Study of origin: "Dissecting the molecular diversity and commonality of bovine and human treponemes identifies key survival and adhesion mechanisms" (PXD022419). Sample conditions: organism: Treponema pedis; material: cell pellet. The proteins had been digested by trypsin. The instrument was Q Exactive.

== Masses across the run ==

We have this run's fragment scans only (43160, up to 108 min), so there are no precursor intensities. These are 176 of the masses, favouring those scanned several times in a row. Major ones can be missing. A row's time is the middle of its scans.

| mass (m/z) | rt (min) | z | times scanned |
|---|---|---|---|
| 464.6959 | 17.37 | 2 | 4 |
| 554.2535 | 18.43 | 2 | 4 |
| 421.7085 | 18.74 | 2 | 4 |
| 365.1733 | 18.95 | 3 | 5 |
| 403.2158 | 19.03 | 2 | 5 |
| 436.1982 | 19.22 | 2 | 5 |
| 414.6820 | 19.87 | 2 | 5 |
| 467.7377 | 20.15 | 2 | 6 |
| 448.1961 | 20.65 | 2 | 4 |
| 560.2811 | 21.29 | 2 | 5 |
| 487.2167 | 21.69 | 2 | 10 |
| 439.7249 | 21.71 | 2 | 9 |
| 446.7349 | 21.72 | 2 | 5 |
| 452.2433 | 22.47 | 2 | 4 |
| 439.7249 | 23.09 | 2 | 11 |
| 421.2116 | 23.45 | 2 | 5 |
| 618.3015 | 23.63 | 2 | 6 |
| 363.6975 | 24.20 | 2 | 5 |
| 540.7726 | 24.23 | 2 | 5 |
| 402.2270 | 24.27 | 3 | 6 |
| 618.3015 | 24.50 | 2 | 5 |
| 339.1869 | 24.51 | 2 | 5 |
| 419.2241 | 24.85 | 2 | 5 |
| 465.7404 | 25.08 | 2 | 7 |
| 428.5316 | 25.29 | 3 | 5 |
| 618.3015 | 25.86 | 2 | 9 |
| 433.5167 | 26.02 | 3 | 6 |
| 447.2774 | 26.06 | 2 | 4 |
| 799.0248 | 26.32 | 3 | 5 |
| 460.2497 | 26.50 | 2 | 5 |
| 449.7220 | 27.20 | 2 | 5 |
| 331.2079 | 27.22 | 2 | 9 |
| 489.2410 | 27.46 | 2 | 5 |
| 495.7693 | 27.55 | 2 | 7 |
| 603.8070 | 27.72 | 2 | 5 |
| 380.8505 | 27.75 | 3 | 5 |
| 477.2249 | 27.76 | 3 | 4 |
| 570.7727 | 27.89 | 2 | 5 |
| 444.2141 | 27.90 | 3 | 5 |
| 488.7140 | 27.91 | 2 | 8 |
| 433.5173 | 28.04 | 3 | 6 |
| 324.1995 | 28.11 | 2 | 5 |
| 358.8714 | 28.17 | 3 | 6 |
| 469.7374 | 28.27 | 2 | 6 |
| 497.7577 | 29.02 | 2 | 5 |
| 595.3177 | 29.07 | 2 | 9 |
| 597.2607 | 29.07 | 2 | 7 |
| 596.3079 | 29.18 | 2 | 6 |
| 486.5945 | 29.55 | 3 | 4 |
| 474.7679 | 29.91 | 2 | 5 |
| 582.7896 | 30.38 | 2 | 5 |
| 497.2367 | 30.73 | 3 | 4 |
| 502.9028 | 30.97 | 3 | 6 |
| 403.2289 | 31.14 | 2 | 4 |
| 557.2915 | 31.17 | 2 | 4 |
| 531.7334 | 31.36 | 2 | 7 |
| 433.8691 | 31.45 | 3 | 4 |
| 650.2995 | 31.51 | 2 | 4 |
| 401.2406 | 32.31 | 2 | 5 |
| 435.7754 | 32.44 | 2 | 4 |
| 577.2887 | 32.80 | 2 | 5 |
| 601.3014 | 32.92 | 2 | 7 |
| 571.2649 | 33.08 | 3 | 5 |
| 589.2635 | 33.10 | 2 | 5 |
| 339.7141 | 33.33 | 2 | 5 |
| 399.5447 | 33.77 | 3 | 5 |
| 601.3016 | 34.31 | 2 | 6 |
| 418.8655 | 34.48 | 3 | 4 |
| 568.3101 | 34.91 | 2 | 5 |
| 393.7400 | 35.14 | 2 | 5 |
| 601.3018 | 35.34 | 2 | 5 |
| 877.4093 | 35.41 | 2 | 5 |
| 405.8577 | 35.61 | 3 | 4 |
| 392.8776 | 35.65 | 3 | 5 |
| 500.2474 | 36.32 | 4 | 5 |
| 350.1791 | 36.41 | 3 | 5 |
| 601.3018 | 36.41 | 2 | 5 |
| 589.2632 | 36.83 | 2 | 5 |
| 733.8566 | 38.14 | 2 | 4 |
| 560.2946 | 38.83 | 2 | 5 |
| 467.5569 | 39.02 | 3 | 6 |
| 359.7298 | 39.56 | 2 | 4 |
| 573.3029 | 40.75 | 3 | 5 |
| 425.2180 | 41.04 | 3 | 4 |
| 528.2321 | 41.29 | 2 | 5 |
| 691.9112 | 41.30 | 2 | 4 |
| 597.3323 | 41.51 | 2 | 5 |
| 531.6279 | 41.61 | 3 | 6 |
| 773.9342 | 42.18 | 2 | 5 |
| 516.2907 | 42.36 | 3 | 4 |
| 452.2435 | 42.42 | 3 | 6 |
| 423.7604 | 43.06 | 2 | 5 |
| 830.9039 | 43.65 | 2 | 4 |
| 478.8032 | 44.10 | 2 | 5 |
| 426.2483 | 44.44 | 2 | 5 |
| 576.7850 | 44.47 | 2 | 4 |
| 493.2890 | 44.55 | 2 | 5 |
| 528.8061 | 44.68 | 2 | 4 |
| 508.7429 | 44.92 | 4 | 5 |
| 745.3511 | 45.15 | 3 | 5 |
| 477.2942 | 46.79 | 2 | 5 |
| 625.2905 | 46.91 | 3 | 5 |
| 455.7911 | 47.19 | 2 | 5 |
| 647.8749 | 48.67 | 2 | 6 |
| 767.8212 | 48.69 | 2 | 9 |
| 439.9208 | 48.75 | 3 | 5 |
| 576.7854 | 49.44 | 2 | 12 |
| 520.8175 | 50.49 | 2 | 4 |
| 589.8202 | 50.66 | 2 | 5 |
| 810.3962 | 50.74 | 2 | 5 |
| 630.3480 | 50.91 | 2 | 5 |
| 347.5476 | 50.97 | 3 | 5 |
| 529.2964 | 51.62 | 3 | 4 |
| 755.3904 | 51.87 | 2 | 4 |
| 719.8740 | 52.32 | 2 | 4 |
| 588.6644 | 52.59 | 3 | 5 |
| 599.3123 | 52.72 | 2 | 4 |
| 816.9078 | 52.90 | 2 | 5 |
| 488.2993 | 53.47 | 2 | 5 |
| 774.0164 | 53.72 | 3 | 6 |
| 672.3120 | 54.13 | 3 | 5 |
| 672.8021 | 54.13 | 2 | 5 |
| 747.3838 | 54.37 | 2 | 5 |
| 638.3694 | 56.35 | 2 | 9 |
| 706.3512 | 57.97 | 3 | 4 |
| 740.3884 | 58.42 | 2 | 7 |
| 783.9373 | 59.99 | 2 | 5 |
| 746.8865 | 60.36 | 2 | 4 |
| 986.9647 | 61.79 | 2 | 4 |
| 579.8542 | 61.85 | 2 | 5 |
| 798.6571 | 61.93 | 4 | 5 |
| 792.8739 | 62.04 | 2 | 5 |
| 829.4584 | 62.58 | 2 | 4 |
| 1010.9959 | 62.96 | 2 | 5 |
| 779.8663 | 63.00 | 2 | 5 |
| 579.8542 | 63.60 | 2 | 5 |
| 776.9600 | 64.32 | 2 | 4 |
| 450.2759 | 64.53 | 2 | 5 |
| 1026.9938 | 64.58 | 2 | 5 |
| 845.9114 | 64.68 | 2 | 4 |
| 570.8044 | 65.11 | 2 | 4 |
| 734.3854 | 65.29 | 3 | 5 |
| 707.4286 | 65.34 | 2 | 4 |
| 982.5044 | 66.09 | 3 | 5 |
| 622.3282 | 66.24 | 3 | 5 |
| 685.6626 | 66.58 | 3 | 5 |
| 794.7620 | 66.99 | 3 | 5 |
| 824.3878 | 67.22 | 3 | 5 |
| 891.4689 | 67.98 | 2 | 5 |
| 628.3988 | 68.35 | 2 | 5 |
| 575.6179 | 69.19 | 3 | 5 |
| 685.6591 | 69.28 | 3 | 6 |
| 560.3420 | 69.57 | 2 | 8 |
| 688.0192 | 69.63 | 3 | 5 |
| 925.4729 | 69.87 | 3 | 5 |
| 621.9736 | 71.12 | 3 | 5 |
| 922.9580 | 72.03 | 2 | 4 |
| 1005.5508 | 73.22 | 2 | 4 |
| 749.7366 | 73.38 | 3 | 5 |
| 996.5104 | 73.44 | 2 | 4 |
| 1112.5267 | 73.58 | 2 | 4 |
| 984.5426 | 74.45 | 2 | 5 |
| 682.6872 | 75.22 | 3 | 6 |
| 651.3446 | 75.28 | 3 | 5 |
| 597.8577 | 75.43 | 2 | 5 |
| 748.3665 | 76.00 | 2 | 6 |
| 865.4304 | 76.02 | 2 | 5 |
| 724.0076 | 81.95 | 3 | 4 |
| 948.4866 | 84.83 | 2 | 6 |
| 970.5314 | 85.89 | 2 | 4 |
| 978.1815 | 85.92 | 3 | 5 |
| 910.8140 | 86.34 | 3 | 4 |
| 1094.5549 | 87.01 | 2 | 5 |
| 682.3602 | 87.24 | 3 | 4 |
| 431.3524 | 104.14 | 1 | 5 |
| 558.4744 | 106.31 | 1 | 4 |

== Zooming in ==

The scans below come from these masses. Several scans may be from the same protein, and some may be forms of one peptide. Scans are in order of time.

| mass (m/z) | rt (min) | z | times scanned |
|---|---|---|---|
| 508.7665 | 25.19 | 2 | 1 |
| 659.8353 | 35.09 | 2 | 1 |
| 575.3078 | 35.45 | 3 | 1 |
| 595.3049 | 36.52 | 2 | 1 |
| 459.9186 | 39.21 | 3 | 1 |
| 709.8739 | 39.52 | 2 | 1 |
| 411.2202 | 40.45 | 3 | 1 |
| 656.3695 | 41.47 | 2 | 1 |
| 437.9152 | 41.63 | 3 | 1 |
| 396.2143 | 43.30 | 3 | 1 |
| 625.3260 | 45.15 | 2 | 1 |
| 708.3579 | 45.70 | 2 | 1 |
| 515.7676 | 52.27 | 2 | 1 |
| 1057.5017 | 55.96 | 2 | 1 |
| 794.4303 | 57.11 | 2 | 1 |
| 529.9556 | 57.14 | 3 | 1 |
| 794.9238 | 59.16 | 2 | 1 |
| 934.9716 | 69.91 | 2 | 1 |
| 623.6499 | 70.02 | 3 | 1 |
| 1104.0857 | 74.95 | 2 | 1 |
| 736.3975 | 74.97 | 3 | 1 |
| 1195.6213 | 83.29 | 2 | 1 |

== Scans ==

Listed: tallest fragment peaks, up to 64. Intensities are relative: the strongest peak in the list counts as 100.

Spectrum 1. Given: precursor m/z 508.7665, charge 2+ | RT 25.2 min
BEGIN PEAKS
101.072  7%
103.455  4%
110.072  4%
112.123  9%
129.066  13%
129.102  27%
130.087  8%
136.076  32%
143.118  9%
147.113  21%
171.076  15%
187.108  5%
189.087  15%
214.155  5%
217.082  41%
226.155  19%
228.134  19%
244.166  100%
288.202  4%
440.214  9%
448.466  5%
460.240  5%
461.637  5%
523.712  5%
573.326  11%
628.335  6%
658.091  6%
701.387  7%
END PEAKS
Peak labels: 101.072 is Q immonium, 129.102 is y1-H2O, 130.087 is y1-NH3, 147.113 is y1, 189.087 is a2, 217.082 is b2, 226.155 is y2-H2O, 228.134 is VQ internal, 244.166 is y2, 460.240 is y4, 573.326 is y5, 701.387 is y6
Proposed peptides:
1. TDVQITDPK - very likely, 95%

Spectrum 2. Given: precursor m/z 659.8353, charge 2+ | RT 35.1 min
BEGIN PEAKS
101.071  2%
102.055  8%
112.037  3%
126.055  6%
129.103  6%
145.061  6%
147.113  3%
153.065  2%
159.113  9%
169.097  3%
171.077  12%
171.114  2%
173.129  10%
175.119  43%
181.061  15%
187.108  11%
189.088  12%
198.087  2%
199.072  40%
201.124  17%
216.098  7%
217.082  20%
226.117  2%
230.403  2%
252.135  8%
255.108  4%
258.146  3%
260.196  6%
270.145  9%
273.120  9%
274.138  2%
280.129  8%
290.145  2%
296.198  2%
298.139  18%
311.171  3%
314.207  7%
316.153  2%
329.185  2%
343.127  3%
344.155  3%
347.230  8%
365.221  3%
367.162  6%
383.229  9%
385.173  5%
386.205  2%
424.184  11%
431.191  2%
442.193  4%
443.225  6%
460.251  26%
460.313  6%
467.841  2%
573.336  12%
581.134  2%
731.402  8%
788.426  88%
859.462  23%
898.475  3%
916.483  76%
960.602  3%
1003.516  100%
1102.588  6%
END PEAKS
Peak labels: 102.055 is a1, 145.061 is SG internal, 159.113 is SV-CO internal, 169.097 is SV-H2O internal, 171.114 is IG internal, 173.129 is SI-CO internal, 175.119 is y1, 187.108 is SV internal, 189.088 is a2, 198.087 is SGA-H2O internal, 199.072 is b2-H2O, 201.124 is SI internal, 216.098 is SGA internal, 217.082 is b2, 258.146 is SIG internal, 273.120 is y2-NH3, 274.138 is SVS internal, 290.145 is y2, 298.139 is b3-H2O, 316.153 is b3, 329.185 is GASI internal, 385.173 is b4-H2O, 386.205 is y3-NH3, 442.193 is b5-H2O, 443.225 is y4-NH3, 460.251 is y4, 573.336 is y5, 731.402 is y7, 788.426 is y8, 859.462 is y9, 898.475 is y10-H2O, 916.483 is y10, 1003.516 is y11, 1102.588 is y12
Proposed peptides:
1. ESVSGAGASIGLDR - near certain, 99%

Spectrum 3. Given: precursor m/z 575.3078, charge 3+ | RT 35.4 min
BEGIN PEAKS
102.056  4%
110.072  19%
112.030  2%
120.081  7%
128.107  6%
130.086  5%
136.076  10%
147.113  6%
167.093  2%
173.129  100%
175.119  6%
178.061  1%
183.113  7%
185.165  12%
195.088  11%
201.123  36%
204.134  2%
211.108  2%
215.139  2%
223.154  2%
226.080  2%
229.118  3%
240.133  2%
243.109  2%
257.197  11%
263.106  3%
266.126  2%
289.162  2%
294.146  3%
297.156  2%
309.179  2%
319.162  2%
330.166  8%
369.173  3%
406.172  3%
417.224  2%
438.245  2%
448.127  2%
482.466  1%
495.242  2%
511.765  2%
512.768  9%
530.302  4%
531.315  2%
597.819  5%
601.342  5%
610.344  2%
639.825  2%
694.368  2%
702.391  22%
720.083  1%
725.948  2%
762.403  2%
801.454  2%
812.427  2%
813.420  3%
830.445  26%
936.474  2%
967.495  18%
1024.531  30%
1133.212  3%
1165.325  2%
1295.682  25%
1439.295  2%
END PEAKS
Peak labels: 102.056 is E immonium, 110.072 is H immonium, 167.093 is GH-CO internal, 173.129 is a2, 175.119 is y1, 183.113 is b2-H2O, 195.088 is GH internal, 201.123 is b2, 211.108 is EV-H2O internal, 229.118 is EV internal, 243.109 is QN internal, 266.126 is HQ internal, 289.162 is y2, 330.166 is b3, 417.224 is y3, 511.765 is b10++, 512.768 is y9++, 530.302 is y4, 601.342 is y5, 639.825 is y12-NH3++, 702.391 is y6, 762.403 is y14++, 813.420 is y7-NH3, 830.445 is y7, 967.495 is y8, 1024.531 is y9, 1295.682 is y12
Proposed peptides:
1. SIEVTGIGHQTALQNR - near certain, 99%

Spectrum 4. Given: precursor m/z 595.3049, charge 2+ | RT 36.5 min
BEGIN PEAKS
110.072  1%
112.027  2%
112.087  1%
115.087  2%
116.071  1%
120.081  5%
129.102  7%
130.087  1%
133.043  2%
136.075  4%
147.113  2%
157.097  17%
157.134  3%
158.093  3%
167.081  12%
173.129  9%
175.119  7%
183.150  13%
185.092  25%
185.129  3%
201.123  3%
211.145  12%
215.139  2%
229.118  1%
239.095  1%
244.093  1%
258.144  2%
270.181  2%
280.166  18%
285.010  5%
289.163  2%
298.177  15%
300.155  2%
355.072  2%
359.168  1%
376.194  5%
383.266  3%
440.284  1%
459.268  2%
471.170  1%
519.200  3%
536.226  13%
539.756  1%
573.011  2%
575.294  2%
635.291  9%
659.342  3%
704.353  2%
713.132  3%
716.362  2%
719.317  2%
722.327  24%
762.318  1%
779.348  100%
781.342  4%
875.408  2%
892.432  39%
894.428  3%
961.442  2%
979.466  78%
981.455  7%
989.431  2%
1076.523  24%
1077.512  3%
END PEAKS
Peak labels: 112.087 is R-NH3 immonium, 133.043 is C(cam) immonium, 157.097 is PS-CO internal, 158.093 is y1-NH3, 167.081 is PS-H2O internal, 173.129 is SI-CO internal, 175.119 is y1, 183.150 is a2, 185.092 is PS internal, 201.123 is SI internal, 211.145 is b2, 258.144 is SIG internal, 270.181 is a3, 280.166 is b3-H2O, 289.163 is y3, 298.177 is b3, 359.168 is y4-NH3, 376.194 is y4, 519.200 is y5-NH3, 536.226 is y5, 635.291 is y6, 722.327 is y7, 762.318 is y8-NH3, 779.348 is y8, 875.408 is y9-NH3, 892.432 is y9, 979.466 is y10, 1076.523 is y11
Proposed peptides:
1. LPSIGSVC[Carbamidomethyl]SGGR - near certain, 99%

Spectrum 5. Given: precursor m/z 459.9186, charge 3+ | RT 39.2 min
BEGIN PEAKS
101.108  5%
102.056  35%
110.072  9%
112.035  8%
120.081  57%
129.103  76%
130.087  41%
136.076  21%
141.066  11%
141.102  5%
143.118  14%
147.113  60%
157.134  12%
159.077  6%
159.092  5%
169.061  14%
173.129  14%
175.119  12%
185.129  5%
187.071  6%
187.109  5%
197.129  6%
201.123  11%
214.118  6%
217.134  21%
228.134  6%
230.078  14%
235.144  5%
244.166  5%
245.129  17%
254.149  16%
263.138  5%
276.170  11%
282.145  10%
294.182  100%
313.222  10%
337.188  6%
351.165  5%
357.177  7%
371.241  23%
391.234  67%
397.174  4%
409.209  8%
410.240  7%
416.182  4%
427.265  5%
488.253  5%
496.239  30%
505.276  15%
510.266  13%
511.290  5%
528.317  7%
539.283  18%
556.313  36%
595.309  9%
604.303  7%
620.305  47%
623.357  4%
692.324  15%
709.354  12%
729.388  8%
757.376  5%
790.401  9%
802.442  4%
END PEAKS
Peak labels: 101.108 is a1, 102.056 is E immonium, 120.081 is F immonium, 129.103 is y1-H2O, 130.087 is y1-NH3, 147.113 is y1, 276.170 is y2-H2O, 294.182 is y2, 313.222 is b3, 357.177 is LNE internal, 409.209 is y3, 410.240 is b4-NH3, 427.265 is b4, 496.239 is y4, 528.317 is a5, 539.283 is b5-NH3, 556.313 is b5, 595.309 is y5, 692.324 is y6-NH3, 709.354 is y6
Proposed peptides:
1. KALNELNVSDFK - near certain, 99%

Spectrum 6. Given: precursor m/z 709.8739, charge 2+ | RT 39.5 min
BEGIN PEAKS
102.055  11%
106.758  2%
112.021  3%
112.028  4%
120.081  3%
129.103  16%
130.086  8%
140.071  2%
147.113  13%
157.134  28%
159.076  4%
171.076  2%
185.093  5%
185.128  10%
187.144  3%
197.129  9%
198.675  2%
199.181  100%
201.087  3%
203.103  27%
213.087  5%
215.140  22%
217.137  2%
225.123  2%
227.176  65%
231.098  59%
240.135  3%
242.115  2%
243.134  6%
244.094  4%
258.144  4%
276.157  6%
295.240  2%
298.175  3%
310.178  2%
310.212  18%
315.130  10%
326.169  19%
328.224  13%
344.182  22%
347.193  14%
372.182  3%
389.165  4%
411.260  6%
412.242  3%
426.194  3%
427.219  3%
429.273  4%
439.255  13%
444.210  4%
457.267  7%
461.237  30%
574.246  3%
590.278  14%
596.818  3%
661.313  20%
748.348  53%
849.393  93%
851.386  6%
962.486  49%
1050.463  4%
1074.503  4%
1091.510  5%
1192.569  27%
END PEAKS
Peak labels: 102.055 is E immonium, 129.103 is y1-H2O, 130.086 is y1-NH3, 147.113 is y1, 159.076 is SA internal, 187.144 is LT-CO internal, 197.129 is LT-H2O internal, 199.181 is a2, 201.087 is AE internal, 203.103 is TE-CO internal, 213.087 is TE-H2O internal, 215.140 is LT internal, 225.123 is EL-H2O internal, 227.176 is b2, 231.098 is TE internal, 243.134 is EL internal, 244.094 is EN internal, 258.144 is y2-H2O, 276.157 is y2, 310.212 is b3-H2O, 315.130 is AEN internal, 326.169 is LTE-H2O internal, 328.224 is b3, 344.182 is LTE internal, 347.193 is y3, 389.165 is TSAE internal, 429.273 is a4, 439.255 is b4-H2O, 444.210 is y4-NH3, 457.267 is b4, 461.237 is y4, 590.278 is y5, 661.313 is y6, 748.348 is y7, 849.393 is y8, 962.486 is y9, 1074.503 is y10-NH3, 1192.569 is y11
Proposed peptides:
1. LLTELTSAENAEK - near certain, 99%

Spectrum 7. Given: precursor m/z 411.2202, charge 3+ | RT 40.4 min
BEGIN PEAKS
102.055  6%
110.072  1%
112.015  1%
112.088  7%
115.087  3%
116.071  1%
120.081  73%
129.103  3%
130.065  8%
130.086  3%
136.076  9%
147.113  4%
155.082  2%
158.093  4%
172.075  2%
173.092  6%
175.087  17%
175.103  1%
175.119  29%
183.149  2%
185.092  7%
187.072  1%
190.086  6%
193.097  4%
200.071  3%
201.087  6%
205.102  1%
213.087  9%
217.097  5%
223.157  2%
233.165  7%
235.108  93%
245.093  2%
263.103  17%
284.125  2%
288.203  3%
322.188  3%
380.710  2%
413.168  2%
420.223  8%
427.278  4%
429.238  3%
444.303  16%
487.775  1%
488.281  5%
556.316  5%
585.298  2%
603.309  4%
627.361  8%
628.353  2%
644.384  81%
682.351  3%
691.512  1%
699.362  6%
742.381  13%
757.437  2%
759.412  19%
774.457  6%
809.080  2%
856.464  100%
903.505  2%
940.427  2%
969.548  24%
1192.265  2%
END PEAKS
Peak labels: 102.055 is E immonium, 112.088 is R-NH3 immonium, 120.081 is F immonium, 158.093 is y1-NH3, 173.092 is AE-CO internal, 175.119 is y1, 185.092 is PD-CO internal, 187.072 is DA internal, 201.087 is AE internal, 213.087 is PD internal, 235.108 is a2, 245.093 is b2-H2O, 263.103 is b2, 284.125 is PDA internal, 413.168 is PDAE internal, 420.223 is y7-NH3++, 427.278 is y3-NH3, 444.303 is y3, 556.316 is y4-NH3, 627.361 is y5-NH3, 644.384 is y5, 682.351 is PDAEIR internal, 742.381 is y6-NH3, 759.412 is y6, 856.464 is y7, 969.548 is y8
Proposed peptides:
1. DFLPDAEIRR - near certain, 99%

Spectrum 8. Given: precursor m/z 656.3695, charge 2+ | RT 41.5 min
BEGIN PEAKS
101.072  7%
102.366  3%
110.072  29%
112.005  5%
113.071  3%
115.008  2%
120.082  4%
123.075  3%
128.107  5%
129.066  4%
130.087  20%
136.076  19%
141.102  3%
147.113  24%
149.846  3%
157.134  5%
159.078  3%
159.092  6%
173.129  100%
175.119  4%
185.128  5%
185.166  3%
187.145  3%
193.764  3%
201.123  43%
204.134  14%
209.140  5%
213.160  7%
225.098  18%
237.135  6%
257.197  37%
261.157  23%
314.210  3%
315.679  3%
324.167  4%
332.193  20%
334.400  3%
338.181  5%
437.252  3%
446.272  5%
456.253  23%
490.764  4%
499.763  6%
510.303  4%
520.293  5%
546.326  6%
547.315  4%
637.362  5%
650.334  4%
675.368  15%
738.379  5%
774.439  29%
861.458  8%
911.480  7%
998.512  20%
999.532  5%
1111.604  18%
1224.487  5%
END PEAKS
Peak labels: 101.072 is AG-CO internal, 110.072 is H immonium, 129.066 is AG internal, 130.087 is y1-NH3, 147.113 is y1, 157.134 is LA-CO internal, 173.129 is a2, 185.128 is LA internal, 185.166 is VL-CO internal, 201.123 is b2, 204.134 is y2, 209.140 is HV-CO internal, 213.160 is VL internal, 225.098 is SH internal, 237.135 is HV internal, 261.157 is y3, 314.210 is b3, 324.167 is SHV internal, 332.193 is y4, 338.181 is y7++, 437.252 is VLSH internal, 456.253 is y9++, 490.764 is b9++, 499.763 is y10++, 520.293 is b5-H2O, 546.326 is y6, 637.362 is b6, 675.368 is y7, 774.439 is y8, 911.480 is y9, 998.512 is y10, 1111.604 is y11
Proposed peptides:
1. TVLSHVETLAGGK - near certain, 99%

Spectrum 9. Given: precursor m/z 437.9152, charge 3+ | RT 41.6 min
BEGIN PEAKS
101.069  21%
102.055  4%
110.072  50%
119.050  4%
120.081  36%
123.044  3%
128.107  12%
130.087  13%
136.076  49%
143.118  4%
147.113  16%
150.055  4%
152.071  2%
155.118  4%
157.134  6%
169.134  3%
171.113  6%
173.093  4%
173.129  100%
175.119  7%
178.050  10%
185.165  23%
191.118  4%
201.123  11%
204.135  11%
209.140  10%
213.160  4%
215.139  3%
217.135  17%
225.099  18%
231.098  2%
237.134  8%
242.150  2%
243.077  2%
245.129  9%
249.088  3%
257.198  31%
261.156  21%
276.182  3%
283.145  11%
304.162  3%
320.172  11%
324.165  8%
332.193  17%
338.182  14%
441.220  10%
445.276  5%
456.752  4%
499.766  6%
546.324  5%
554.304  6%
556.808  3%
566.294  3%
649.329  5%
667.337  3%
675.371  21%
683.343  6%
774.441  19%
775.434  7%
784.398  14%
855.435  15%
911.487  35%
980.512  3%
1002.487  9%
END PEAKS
The same neutral mass as scan 8, at another charge and at about the same time. Recurring here: that scan's y3, y4, y6, y7, y7++, y8, y9 and y10++.
Peak labels: 102.055 is E immonium, 110.072 is H immonium, 130.087 is y1-NH3, 147.113 is y1, 173.129 is a2, 185.165 is VL-CO internal, 201.123 is b2, 204.135 is y2, 209.140 is HV-CO internal, 213.160 is VL internal, 215.139 is TL internal, 225.099 is SH internal, 231.098 is ET internal, 237.134 is HV internal, 242.150 is LAG internal, 261.156 is y3, 324.165 is SHV internal, 332.193 is y4, 338.182 is y7++, 445.276 is y5, 499.766 is y10++, 546.324 is y6, 675.371 is y7, 774.441 is y8, 911.487 is y9, 980.512 is y10-H2O
Proposed peptides:
1. TVLSHVETLAGGK - near certain, 99%

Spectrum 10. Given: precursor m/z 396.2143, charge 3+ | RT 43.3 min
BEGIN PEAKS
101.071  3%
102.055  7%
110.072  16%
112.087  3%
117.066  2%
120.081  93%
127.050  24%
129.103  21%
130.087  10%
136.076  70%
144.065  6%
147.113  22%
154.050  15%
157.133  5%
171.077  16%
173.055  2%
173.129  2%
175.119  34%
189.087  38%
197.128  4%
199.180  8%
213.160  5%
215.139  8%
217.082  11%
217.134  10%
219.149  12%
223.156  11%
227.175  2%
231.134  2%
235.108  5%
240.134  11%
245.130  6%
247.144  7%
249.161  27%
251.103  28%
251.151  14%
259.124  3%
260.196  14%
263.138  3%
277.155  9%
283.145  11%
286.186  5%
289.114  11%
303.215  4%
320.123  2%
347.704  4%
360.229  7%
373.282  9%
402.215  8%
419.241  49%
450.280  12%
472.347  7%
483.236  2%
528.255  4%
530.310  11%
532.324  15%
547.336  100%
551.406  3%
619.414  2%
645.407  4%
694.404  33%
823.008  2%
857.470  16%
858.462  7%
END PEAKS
Peak labels: 102.055 is E immonium, 112.087 is R-NH3 immonium, 120.081 is F immonium, 136.076 is Y immonium, 175.119 is y1, 189.087 is a2, 217.082 is b2, 217.134 is y3-NH3++, 245.130 is FP internal, 249.161 is IY-CO internal, 277.155 is IY internal, 286.186 is y2-NH3, 303.215 is y2, 347.704 is y5++, 450.280 is y3, 530.310 is y4-NH3, 547.336 is y4, 694.404 is y5, 857.470 is y6
Proposed peptides:
1. SEIYFPFKR - toss-up, 50%
2. SELYFPFKR - toss-up, 50%
Further peaks fit a co-eluting peptide: GDFVLLK (2+), giving 147.113 is y1, 173.055 is b2, 260.196 is y2, 320.123 is b3, 373.282 is y3, 472.347 is y4, 619.414 is y5

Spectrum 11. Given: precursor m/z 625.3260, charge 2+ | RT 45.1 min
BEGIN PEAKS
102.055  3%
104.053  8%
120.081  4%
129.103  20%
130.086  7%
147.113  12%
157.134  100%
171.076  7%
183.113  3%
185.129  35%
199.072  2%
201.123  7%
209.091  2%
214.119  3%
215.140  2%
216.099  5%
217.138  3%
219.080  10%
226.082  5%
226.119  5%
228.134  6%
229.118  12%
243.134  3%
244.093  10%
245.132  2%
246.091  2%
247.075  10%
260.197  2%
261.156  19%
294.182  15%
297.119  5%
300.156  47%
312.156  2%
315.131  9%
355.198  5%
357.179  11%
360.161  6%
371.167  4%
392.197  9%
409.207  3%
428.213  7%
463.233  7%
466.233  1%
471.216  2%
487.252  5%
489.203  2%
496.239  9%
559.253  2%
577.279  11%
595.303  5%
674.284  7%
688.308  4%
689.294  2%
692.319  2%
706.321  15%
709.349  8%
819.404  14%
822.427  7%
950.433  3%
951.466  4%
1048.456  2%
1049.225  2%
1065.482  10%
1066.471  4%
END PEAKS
Relative to scan 5, this peptide measures about 128.10 Da lighter. The peaks in common include scan 5's y1, y2, y3, y4, y5 and y6. Moved by the same mass: scan 5's b3 to 185.129 (b2 here), b5 to 428.213 (b4 here).
Peak labels: 102.055 is E immonium, 120.081 is F immonium, 129.103 is y1-H2O, 130.086 is y1-NH3, 147.113 is y1, 157.134 is a2, 185.129 is b2, 294.182 is y2, 357.179 is LNE internal, 409.207 is y3, 428.213 is b4, 471.216 is NELN internal, 496.239 is y4, 595.303 is y5, 692.319 is y6-NH3, 709.349 is y6, 822.427 is y7, 951.466 is y8
Proposed peptides:
1. ALNELNVSDFK - near certain, 99%

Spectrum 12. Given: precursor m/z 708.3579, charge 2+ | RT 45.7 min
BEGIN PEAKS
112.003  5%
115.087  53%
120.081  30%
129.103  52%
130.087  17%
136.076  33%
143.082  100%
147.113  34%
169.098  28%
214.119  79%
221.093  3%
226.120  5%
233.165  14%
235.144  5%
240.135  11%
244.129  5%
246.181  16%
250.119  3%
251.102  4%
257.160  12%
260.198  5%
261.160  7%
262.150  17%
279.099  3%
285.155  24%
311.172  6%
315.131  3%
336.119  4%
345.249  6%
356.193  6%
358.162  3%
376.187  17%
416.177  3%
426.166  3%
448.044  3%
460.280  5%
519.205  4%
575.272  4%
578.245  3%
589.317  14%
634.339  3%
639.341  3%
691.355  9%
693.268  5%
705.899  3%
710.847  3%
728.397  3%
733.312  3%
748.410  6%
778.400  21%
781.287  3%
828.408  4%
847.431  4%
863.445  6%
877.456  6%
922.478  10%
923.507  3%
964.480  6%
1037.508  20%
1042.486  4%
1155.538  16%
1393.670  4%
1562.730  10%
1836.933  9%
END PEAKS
Peak labels: 120.081 is F immonium, 129.103 is y1-H2O, 130.087 is y1-NH3, 136.076 is Y immonium, 147.113 is y1, 226.120 is VSG-H2O internal, 233.165 is a2, 244.129 is VSG internal, 260.198 is y2, 261.160 is b2, 376.187 is b3, 426.166 is FDY internal, 634.339 is y6, 691.355 is y7, 778.400 is y8, 877.456 is y9, 1155.538 is y11
Proposed peptides:
1. IFDYVSGGTTDIK - near certain, 99%
Further peaks fit a co-eluting peptide: AAAAAAGDKDKIDGYIEDVVK (3+), giving 143.082 is b2, 214.119 is b3, 246.181 is y2, 285.155 is b4, 345.249 is y3, 356.193 is b5, 460.280 is y4, 589.317 is y5

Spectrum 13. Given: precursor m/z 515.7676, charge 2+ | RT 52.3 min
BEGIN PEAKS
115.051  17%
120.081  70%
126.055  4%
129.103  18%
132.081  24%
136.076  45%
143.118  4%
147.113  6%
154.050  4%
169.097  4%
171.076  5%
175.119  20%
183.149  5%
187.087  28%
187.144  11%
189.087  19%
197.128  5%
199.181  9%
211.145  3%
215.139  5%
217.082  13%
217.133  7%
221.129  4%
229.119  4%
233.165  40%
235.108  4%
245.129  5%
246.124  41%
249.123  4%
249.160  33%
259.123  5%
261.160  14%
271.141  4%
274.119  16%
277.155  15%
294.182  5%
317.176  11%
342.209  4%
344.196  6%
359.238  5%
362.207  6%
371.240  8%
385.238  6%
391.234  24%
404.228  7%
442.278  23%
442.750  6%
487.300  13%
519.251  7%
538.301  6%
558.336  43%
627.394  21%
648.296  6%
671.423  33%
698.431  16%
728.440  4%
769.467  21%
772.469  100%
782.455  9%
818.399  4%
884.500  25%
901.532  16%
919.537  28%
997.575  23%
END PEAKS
Peak labels: 120.081 is F immonium, 129.103 is y1-H2O, 136.076 is Y immonium, 147.113 is y1, 189.087 is a2, 217.082 is b2, 277.155 is y2-NH3, 294.182 is y2, 391.234 is y3, 538.301 is y4
Proposed peptides:
1. SEIYFPFK - toss-up, 50%
2. SELYFPFK - toss-up, 50%
Further peaks fit a co-eluting peptide: SWYLIDAAGKPLGR (3+), giving 175.119 is y1, 274.119 is b2, 442.278 is y4, 627.394 is y6, 698.431 is y7, 769.467 is y8, 884.500 is y9, 997.575 is y10

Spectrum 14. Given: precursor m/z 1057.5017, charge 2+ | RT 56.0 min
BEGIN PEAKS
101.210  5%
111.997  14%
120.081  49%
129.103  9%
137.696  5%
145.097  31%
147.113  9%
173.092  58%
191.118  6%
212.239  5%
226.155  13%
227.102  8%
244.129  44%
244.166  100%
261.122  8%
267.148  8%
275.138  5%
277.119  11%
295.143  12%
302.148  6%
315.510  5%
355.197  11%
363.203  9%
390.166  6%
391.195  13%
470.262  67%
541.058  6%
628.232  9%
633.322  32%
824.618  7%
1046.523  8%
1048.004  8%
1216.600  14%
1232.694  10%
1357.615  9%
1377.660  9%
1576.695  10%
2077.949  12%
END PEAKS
Peak labels: 120.081 is F immonium, 129.103 is y1-H2O, 145.097 is a2, 147.113 is y1, 173.092 is b2, 226.155 is y2-H2O, 227.102 is PE internal, 244.129 is b3, 244.166 is y2, 261.122 is YP internal, 267.148 is FF-CO internal, 277.119 is FE internal, 295.143 is FF internal, 355.197 is y3-H2O, 363.203 is a4, 390.166 is YPE internal, 391.195 is b4, 470.262 is y4, 633.322 is y5, 1046.523 is y9, 1216.600 is y11
Proposed peptides:
1. TAAFFEAC[Carbamidomethyl]GINAEVYPEPK - near certain, 99%

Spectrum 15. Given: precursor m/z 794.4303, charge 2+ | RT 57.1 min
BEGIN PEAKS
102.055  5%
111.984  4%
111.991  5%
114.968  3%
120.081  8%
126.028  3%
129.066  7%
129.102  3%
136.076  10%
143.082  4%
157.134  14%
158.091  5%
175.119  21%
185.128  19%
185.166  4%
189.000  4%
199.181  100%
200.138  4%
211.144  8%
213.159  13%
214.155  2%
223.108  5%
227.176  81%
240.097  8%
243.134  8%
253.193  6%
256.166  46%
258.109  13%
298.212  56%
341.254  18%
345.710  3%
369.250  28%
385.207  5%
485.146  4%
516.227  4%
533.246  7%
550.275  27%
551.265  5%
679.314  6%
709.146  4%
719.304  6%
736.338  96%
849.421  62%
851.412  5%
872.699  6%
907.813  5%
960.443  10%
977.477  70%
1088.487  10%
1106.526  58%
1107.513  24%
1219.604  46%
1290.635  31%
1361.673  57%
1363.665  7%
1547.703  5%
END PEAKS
Peak labels: 102.055 is E immonium, 120.081 is F immonium, 143.082 is AA internal, 157.134 is IA-CO internal, 158.091 is y1-NH3, 175.119 is y1, 185.128 is IA internal, 199.181 is a2, 227.176 is b2, 240.097 is EQ-H2O internal, 243.134 is LE internal, 256.166 is IAA internal, 258.109 is EQ internal, 298.212 is b3, 341.254 is a4, 369.250 is b4, 385.207 is AALE internal, 533.246 is y4-NH3, 550.275 is y4, 679.314 is y5, 719.304 is y6-NH3, 736.338 is y6, 849.421 is y7, 960.443 is y8-NH3, 977.477 is y8, 1106.526 is y9, 1219.604 is y10, 1290.635 is y11, 1361.673 is y12
Proposed peptides:
1. LIAALEQLGENNFR - near certain, 99%

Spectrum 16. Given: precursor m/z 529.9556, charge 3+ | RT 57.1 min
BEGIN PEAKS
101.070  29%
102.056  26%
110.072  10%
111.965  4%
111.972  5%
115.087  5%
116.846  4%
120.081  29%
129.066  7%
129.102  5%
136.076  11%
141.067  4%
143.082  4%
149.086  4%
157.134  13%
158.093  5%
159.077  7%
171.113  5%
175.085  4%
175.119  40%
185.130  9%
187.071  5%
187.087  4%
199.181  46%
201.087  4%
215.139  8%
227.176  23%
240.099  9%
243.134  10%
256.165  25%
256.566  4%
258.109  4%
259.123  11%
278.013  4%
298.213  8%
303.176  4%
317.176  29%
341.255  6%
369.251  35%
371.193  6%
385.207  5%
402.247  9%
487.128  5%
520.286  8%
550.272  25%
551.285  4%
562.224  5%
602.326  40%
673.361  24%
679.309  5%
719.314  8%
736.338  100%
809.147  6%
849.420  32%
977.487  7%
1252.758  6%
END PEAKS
The same neutral mass as scan 15, at another charge and at about the same time. Shared peaks include that scan's b3, b4, y1, y4, y5, y6, y7 and y8.
Peak labels: 101.070 is Q immonium, 102.056 is E immonium, 115.087 is AA-CO internal, 120.081 is F immonium, 143.082 is AA internal, 157.134 is IA-CO internal, 158.093 is y1-NH3, 159.077 is GE-CO internal, 171.113 is LG internal, 175.119 is y1, 185.130 is IA internal, 187.071 is GE internal, 199.181 is a2, 215.139 is LE-CO internal, 227.176 is b2, 240.099 is EQ-H2O internal, 243.134 is LE internal, 256.165 is IAA internal, 258.109 is EQ internal, 298.213 is b3, 341.255 is a4, 369.251 is b4, 371.193 is LEQ internal, 385.207 is AALE internal, 550.272 is y4, 679.309 is y5, 719.314 is y6-NH3, 736.338 is y6, 849.420 is y7, 977.487 is y8
Proposed peptides:
1. LIAALEQLGENNFR - near certain, 99%

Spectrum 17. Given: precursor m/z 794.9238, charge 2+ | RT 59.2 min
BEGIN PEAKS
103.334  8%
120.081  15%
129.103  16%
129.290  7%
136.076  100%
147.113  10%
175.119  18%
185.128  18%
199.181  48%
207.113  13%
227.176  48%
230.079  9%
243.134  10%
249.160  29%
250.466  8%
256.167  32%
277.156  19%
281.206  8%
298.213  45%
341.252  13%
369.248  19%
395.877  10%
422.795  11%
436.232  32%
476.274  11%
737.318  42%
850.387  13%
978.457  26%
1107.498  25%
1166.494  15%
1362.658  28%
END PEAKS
Against scan 15, this peptide measures about 0.99 Da heavier. Recurring here: that scan's b2, b3, b4 and y1. Shifted by that mass: scan 15's y6 to 737.318, y8 to 978.457, y9 to 1107.498, y12 to 1362.658.
Peak labels: 120.081 is F immonium, 175.119 is y1, 185.128 is IA internal, 199.181 is a2, 227.176 is b2, 243.134 is LE internal, 256.167 is IAA internal, 298.213 is b3, 341.252 is a4, 369.248 is b4, 436.232 is y3, 737.318 is y6, 978.457 is y8, 1107.498 is y9, 1362.658 is y12
Proposed peptides:
1. LIAALEQLGEN[Deamidated]NFR - very likely, 95%

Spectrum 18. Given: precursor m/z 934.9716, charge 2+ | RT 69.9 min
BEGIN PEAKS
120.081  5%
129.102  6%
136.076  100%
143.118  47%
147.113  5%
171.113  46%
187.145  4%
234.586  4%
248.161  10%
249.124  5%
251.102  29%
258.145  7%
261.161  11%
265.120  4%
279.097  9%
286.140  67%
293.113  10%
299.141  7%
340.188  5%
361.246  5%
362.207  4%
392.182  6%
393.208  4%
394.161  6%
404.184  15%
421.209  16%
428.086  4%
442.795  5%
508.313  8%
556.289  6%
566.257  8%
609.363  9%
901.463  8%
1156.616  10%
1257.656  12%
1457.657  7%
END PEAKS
Peak labels: 120.081 is F immonium, 129.102 is y1-H2O, 136.076 is Y immonium, 143.118 is a2, 147.113 is y1, 171.113 is b2, 248.161 is y2, 249.124 is TF internal, 251.102 is DY-CO internal, 258.145 is a3, 261.161 is FL internal, 265.120 is YT internal, 279.097 is DY internal, 286.140 is b3, 293.113 is YE internal, 361.246 is y3, 362.207 is VVY internal, 392.182 is LDY internal, 394.161 is YET internal, 421.209 is YTGV internal, 508.313 is y4, 609.363 is y5, 901.463 is y7, 1156.616 is y10, 1257.656 is y11
Proposed peptides:
1. GLDYYTGVVYETFLTK - near certain, 99%

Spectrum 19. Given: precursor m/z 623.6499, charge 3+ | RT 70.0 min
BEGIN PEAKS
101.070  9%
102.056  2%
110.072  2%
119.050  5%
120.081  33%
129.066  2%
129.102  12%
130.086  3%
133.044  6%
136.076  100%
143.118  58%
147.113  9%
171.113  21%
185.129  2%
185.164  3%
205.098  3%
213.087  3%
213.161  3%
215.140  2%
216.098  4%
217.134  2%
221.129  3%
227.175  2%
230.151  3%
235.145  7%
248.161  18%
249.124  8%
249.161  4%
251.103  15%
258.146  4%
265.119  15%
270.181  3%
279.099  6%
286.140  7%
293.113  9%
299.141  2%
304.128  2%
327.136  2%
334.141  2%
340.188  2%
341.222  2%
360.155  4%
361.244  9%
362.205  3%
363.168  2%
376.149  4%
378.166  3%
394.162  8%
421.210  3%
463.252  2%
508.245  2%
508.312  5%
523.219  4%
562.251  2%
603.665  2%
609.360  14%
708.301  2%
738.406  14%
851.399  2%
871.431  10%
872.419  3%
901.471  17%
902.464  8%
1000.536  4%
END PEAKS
The same neutral mass as scan 18, at another charge and at about the same time. Shared peaks include scan 18's b2, b3, y1, y2, y3, y4, y5 and y7.
Peak labels: 102.056 is E immonium, 120.081 is F immonium, 129.102 is y1-H2O, 130.086 is y1-NH3, 136.076 is Y immonium, 143.118 is a2, 147.113 is y1, 171.113 is b2, 215.140 is LT internal, 221.129 is TF-CO internal, 230.151 is y2-H2O, 248.161 is y2, 249.124 is TF internal, 251.103 is DY-CO internal, 258.146 is a3, 265.119 is YT internal, 279.099 is DY internal, 286.140 is b3, 293.113 is YE internal, 299.141 is YY-CO internal, 327.136 is YY internal, 360.155 is ETF-H2O internal, 361.244 is y3, 362.205 is VVY internal, 376.149 is YET-H2O internal, 378.166 is ETF internal, 394.162 is YET internal, 421.210 is YTGV internal, 508.312 is y4, 609.360 is y5, 738.406 is y6, 851.399 is b8-H2O, 901.471 is y7, 1000.536 is y8
Proposed peptides:
1. GLDYYTGVVYETFLTK - near certain, 99%

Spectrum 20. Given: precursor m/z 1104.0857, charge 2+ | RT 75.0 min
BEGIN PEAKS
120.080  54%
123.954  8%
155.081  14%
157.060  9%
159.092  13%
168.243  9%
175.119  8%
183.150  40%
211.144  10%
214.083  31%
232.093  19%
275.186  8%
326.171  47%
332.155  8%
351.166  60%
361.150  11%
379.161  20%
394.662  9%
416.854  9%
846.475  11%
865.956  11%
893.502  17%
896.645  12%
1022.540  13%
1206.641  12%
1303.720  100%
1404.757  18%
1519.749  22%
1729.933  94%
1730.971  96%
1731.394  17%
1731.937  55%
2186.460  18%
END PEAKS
Peak labels: 120.080 is F immonium, 157.060 is b2-H2O, 175.119 is y1, 183.150 is PI-CO internal, 211.144 is PI internal, 214.083 is b3-H2O, 232.093 is b3, 326.171 is PID internal, 351.166 is a4, 361.150 is b4-H2O, 379.161 is b4, 893.502 is y7, 1022.540 is y8, 1303.720 is y11, 1404.757 is y12, 1729.933 is y15
Proposed peptides:
1. SSGFVPIDTPALEYSEILLR - very likely, 90%

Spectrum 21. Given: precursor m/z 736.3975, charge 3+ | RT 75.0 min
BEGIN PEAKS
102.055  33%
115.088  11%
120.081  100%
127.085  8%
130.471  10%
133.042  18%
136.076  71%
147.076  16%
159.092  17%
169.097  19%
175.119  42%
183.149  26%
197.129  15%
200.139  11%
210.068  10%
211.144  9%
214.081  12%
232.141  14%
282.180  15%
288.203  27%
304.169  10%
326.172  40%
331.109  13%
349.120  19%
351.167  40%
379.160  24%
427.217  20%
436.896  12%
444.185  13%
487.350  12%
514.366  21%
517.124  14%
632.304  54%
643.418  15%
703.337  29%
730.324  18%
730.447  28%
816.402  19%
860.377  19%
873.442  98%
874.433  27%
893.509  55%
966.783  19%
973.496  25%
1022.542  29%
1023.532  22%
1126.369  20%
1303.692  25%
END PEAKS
Same neutral mass as scan 20, at another charge and at about the same time. Recurring here: scan 20's b4, y1, y7 and y8.
Peak labels: 102.055 is E immonium, 120.081 is F immonium, 136.076 is Y immonium, 147.076 is a2, 175.119 is y1, 214.081 is b3-H2O, 282.180 is PAL internal, 288.203 is y2, 326.172 is PID internal, 351.167 is a4, 379.160 is b4, 427.217 is PIDT internal, 514.366 is y4, 643.418 is y5, 730.447 is y6, 893.509 is y7, 1022.542 is y8
Proposed peptides:
1. SSGFVPIDTPALEYSEILLR - very likely, 90%

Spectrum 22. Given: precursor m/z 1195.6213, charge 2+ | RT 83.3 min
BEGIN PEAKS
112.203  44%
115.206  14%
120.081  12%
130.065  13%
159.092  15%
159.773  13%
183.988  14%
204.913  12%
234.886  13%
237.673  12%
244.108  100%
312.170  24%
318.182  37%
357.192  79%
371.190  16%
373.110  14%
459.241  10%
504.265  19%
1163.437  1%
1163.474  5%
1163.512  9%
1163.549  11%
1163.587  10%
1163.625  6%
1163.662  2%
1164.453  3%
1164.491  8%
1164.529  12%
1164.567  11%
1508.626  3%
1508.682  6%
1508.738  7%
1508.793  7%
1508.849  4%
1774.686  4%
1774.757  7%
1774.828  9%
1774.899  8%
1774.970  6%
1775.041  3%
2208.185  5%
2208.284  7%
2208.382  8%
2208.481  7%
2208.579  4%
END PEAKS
Peak labels: 120.081 is F immonium, 159.092 is W immonium, 244.108 is b2, 318.182 is GIF internal, 357.192 is b3, 504.265 is b4, 1163.549 is y10
Proposed peptides:
1. WGIFIPEGLTLPVNLDEDSFK - long shot, 25%
2. other - likely, 75%

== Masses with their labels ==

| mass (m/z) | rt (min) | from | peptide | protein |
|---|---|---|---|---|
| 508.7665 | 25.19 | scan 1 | TDVQITDPK | Flagellin FlaG (S6A4R0) |
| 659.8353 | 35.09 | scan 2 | ESVSGAGASIGLDR | hisS |
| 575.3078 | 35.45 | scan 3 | SIEVTGIGHQTALQNR | Flagellin FlaG (S6A4R0) |
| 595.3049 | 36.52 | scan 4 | LPSIGSVC[Carbamidomethyl]SGGR | hisS |
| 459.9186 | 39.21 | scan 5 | KALNELNVSDFK | hisS |
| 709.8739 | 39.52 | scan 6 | LLTELTSAENAEK | hisS |
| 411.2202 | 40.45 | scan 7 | DFLPDAEIRR | hisS |
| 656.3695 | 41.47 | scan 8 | TVLSHVETLAGGK | hisS |
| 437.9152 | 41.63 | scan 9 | TVLSHVETLAGGK | hisS |
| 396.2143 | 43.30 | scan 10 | SEIYFPFKR (I or L uncertain) | hisS |
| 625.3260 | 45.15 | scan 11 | ALNELNVSDFK | hisS |
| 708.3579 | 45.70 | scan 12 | IFDYVSGGTTDIK | hisS |
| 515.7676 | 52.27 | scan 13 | SEIYFPFK (I or L uncertain) | hisS |
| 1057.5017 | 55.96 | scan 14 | TAAFFEAC[Carbamidomethyl]GINAEVYPEPK | hisS |
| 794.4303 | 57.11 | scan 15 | LIAALEQLGENNFR | hisS |
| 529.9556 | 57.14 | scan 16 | LIAALEQLGENNFR | hisS |
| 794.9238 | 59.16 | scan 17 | LIAALEQLGEN[Deamidated]NFR | hisS |
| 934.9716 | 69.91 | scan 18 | GLDYYTGVVYETFLTK | hisS |
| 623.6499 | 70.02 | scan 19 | GLDYYTGVVYETFLTK | hisS |
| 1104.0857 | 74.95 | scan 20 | SSGFVPIDTPALEYSEILLR | hisS |
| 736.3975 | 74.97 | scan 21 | SSGFVPIDTPALEYSEILLR | hisS |
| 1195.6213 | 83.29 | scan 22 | WGIFIPEGLTLPVNLDEDSFK (only a guess) | hisS, if the peptide is right |

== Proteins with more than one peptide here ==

- Scans 1 and 3: 2 peptides of Flagellin FlaG (TPE_2207, S6A4R0, Treponema pedis). These scans cover residues 6-21 and 45-53 of its 124 residues.
- Scans 2, 4, 5, 6, 7, 8, 9, 10, 11, 12, 13, 14, 15, 16, 17, 18, 19, 20 and 21: 14 peptides of Histidine--tRNA ligase (hisS, S5ZN09, Treponema pedis). These scans cover residues 15-24, 37-56, 96-104, 149-160, 203-228, 234-246, 278-305, 316-343 and 365-383 of its 444 residues. Scan 22 may belong here too.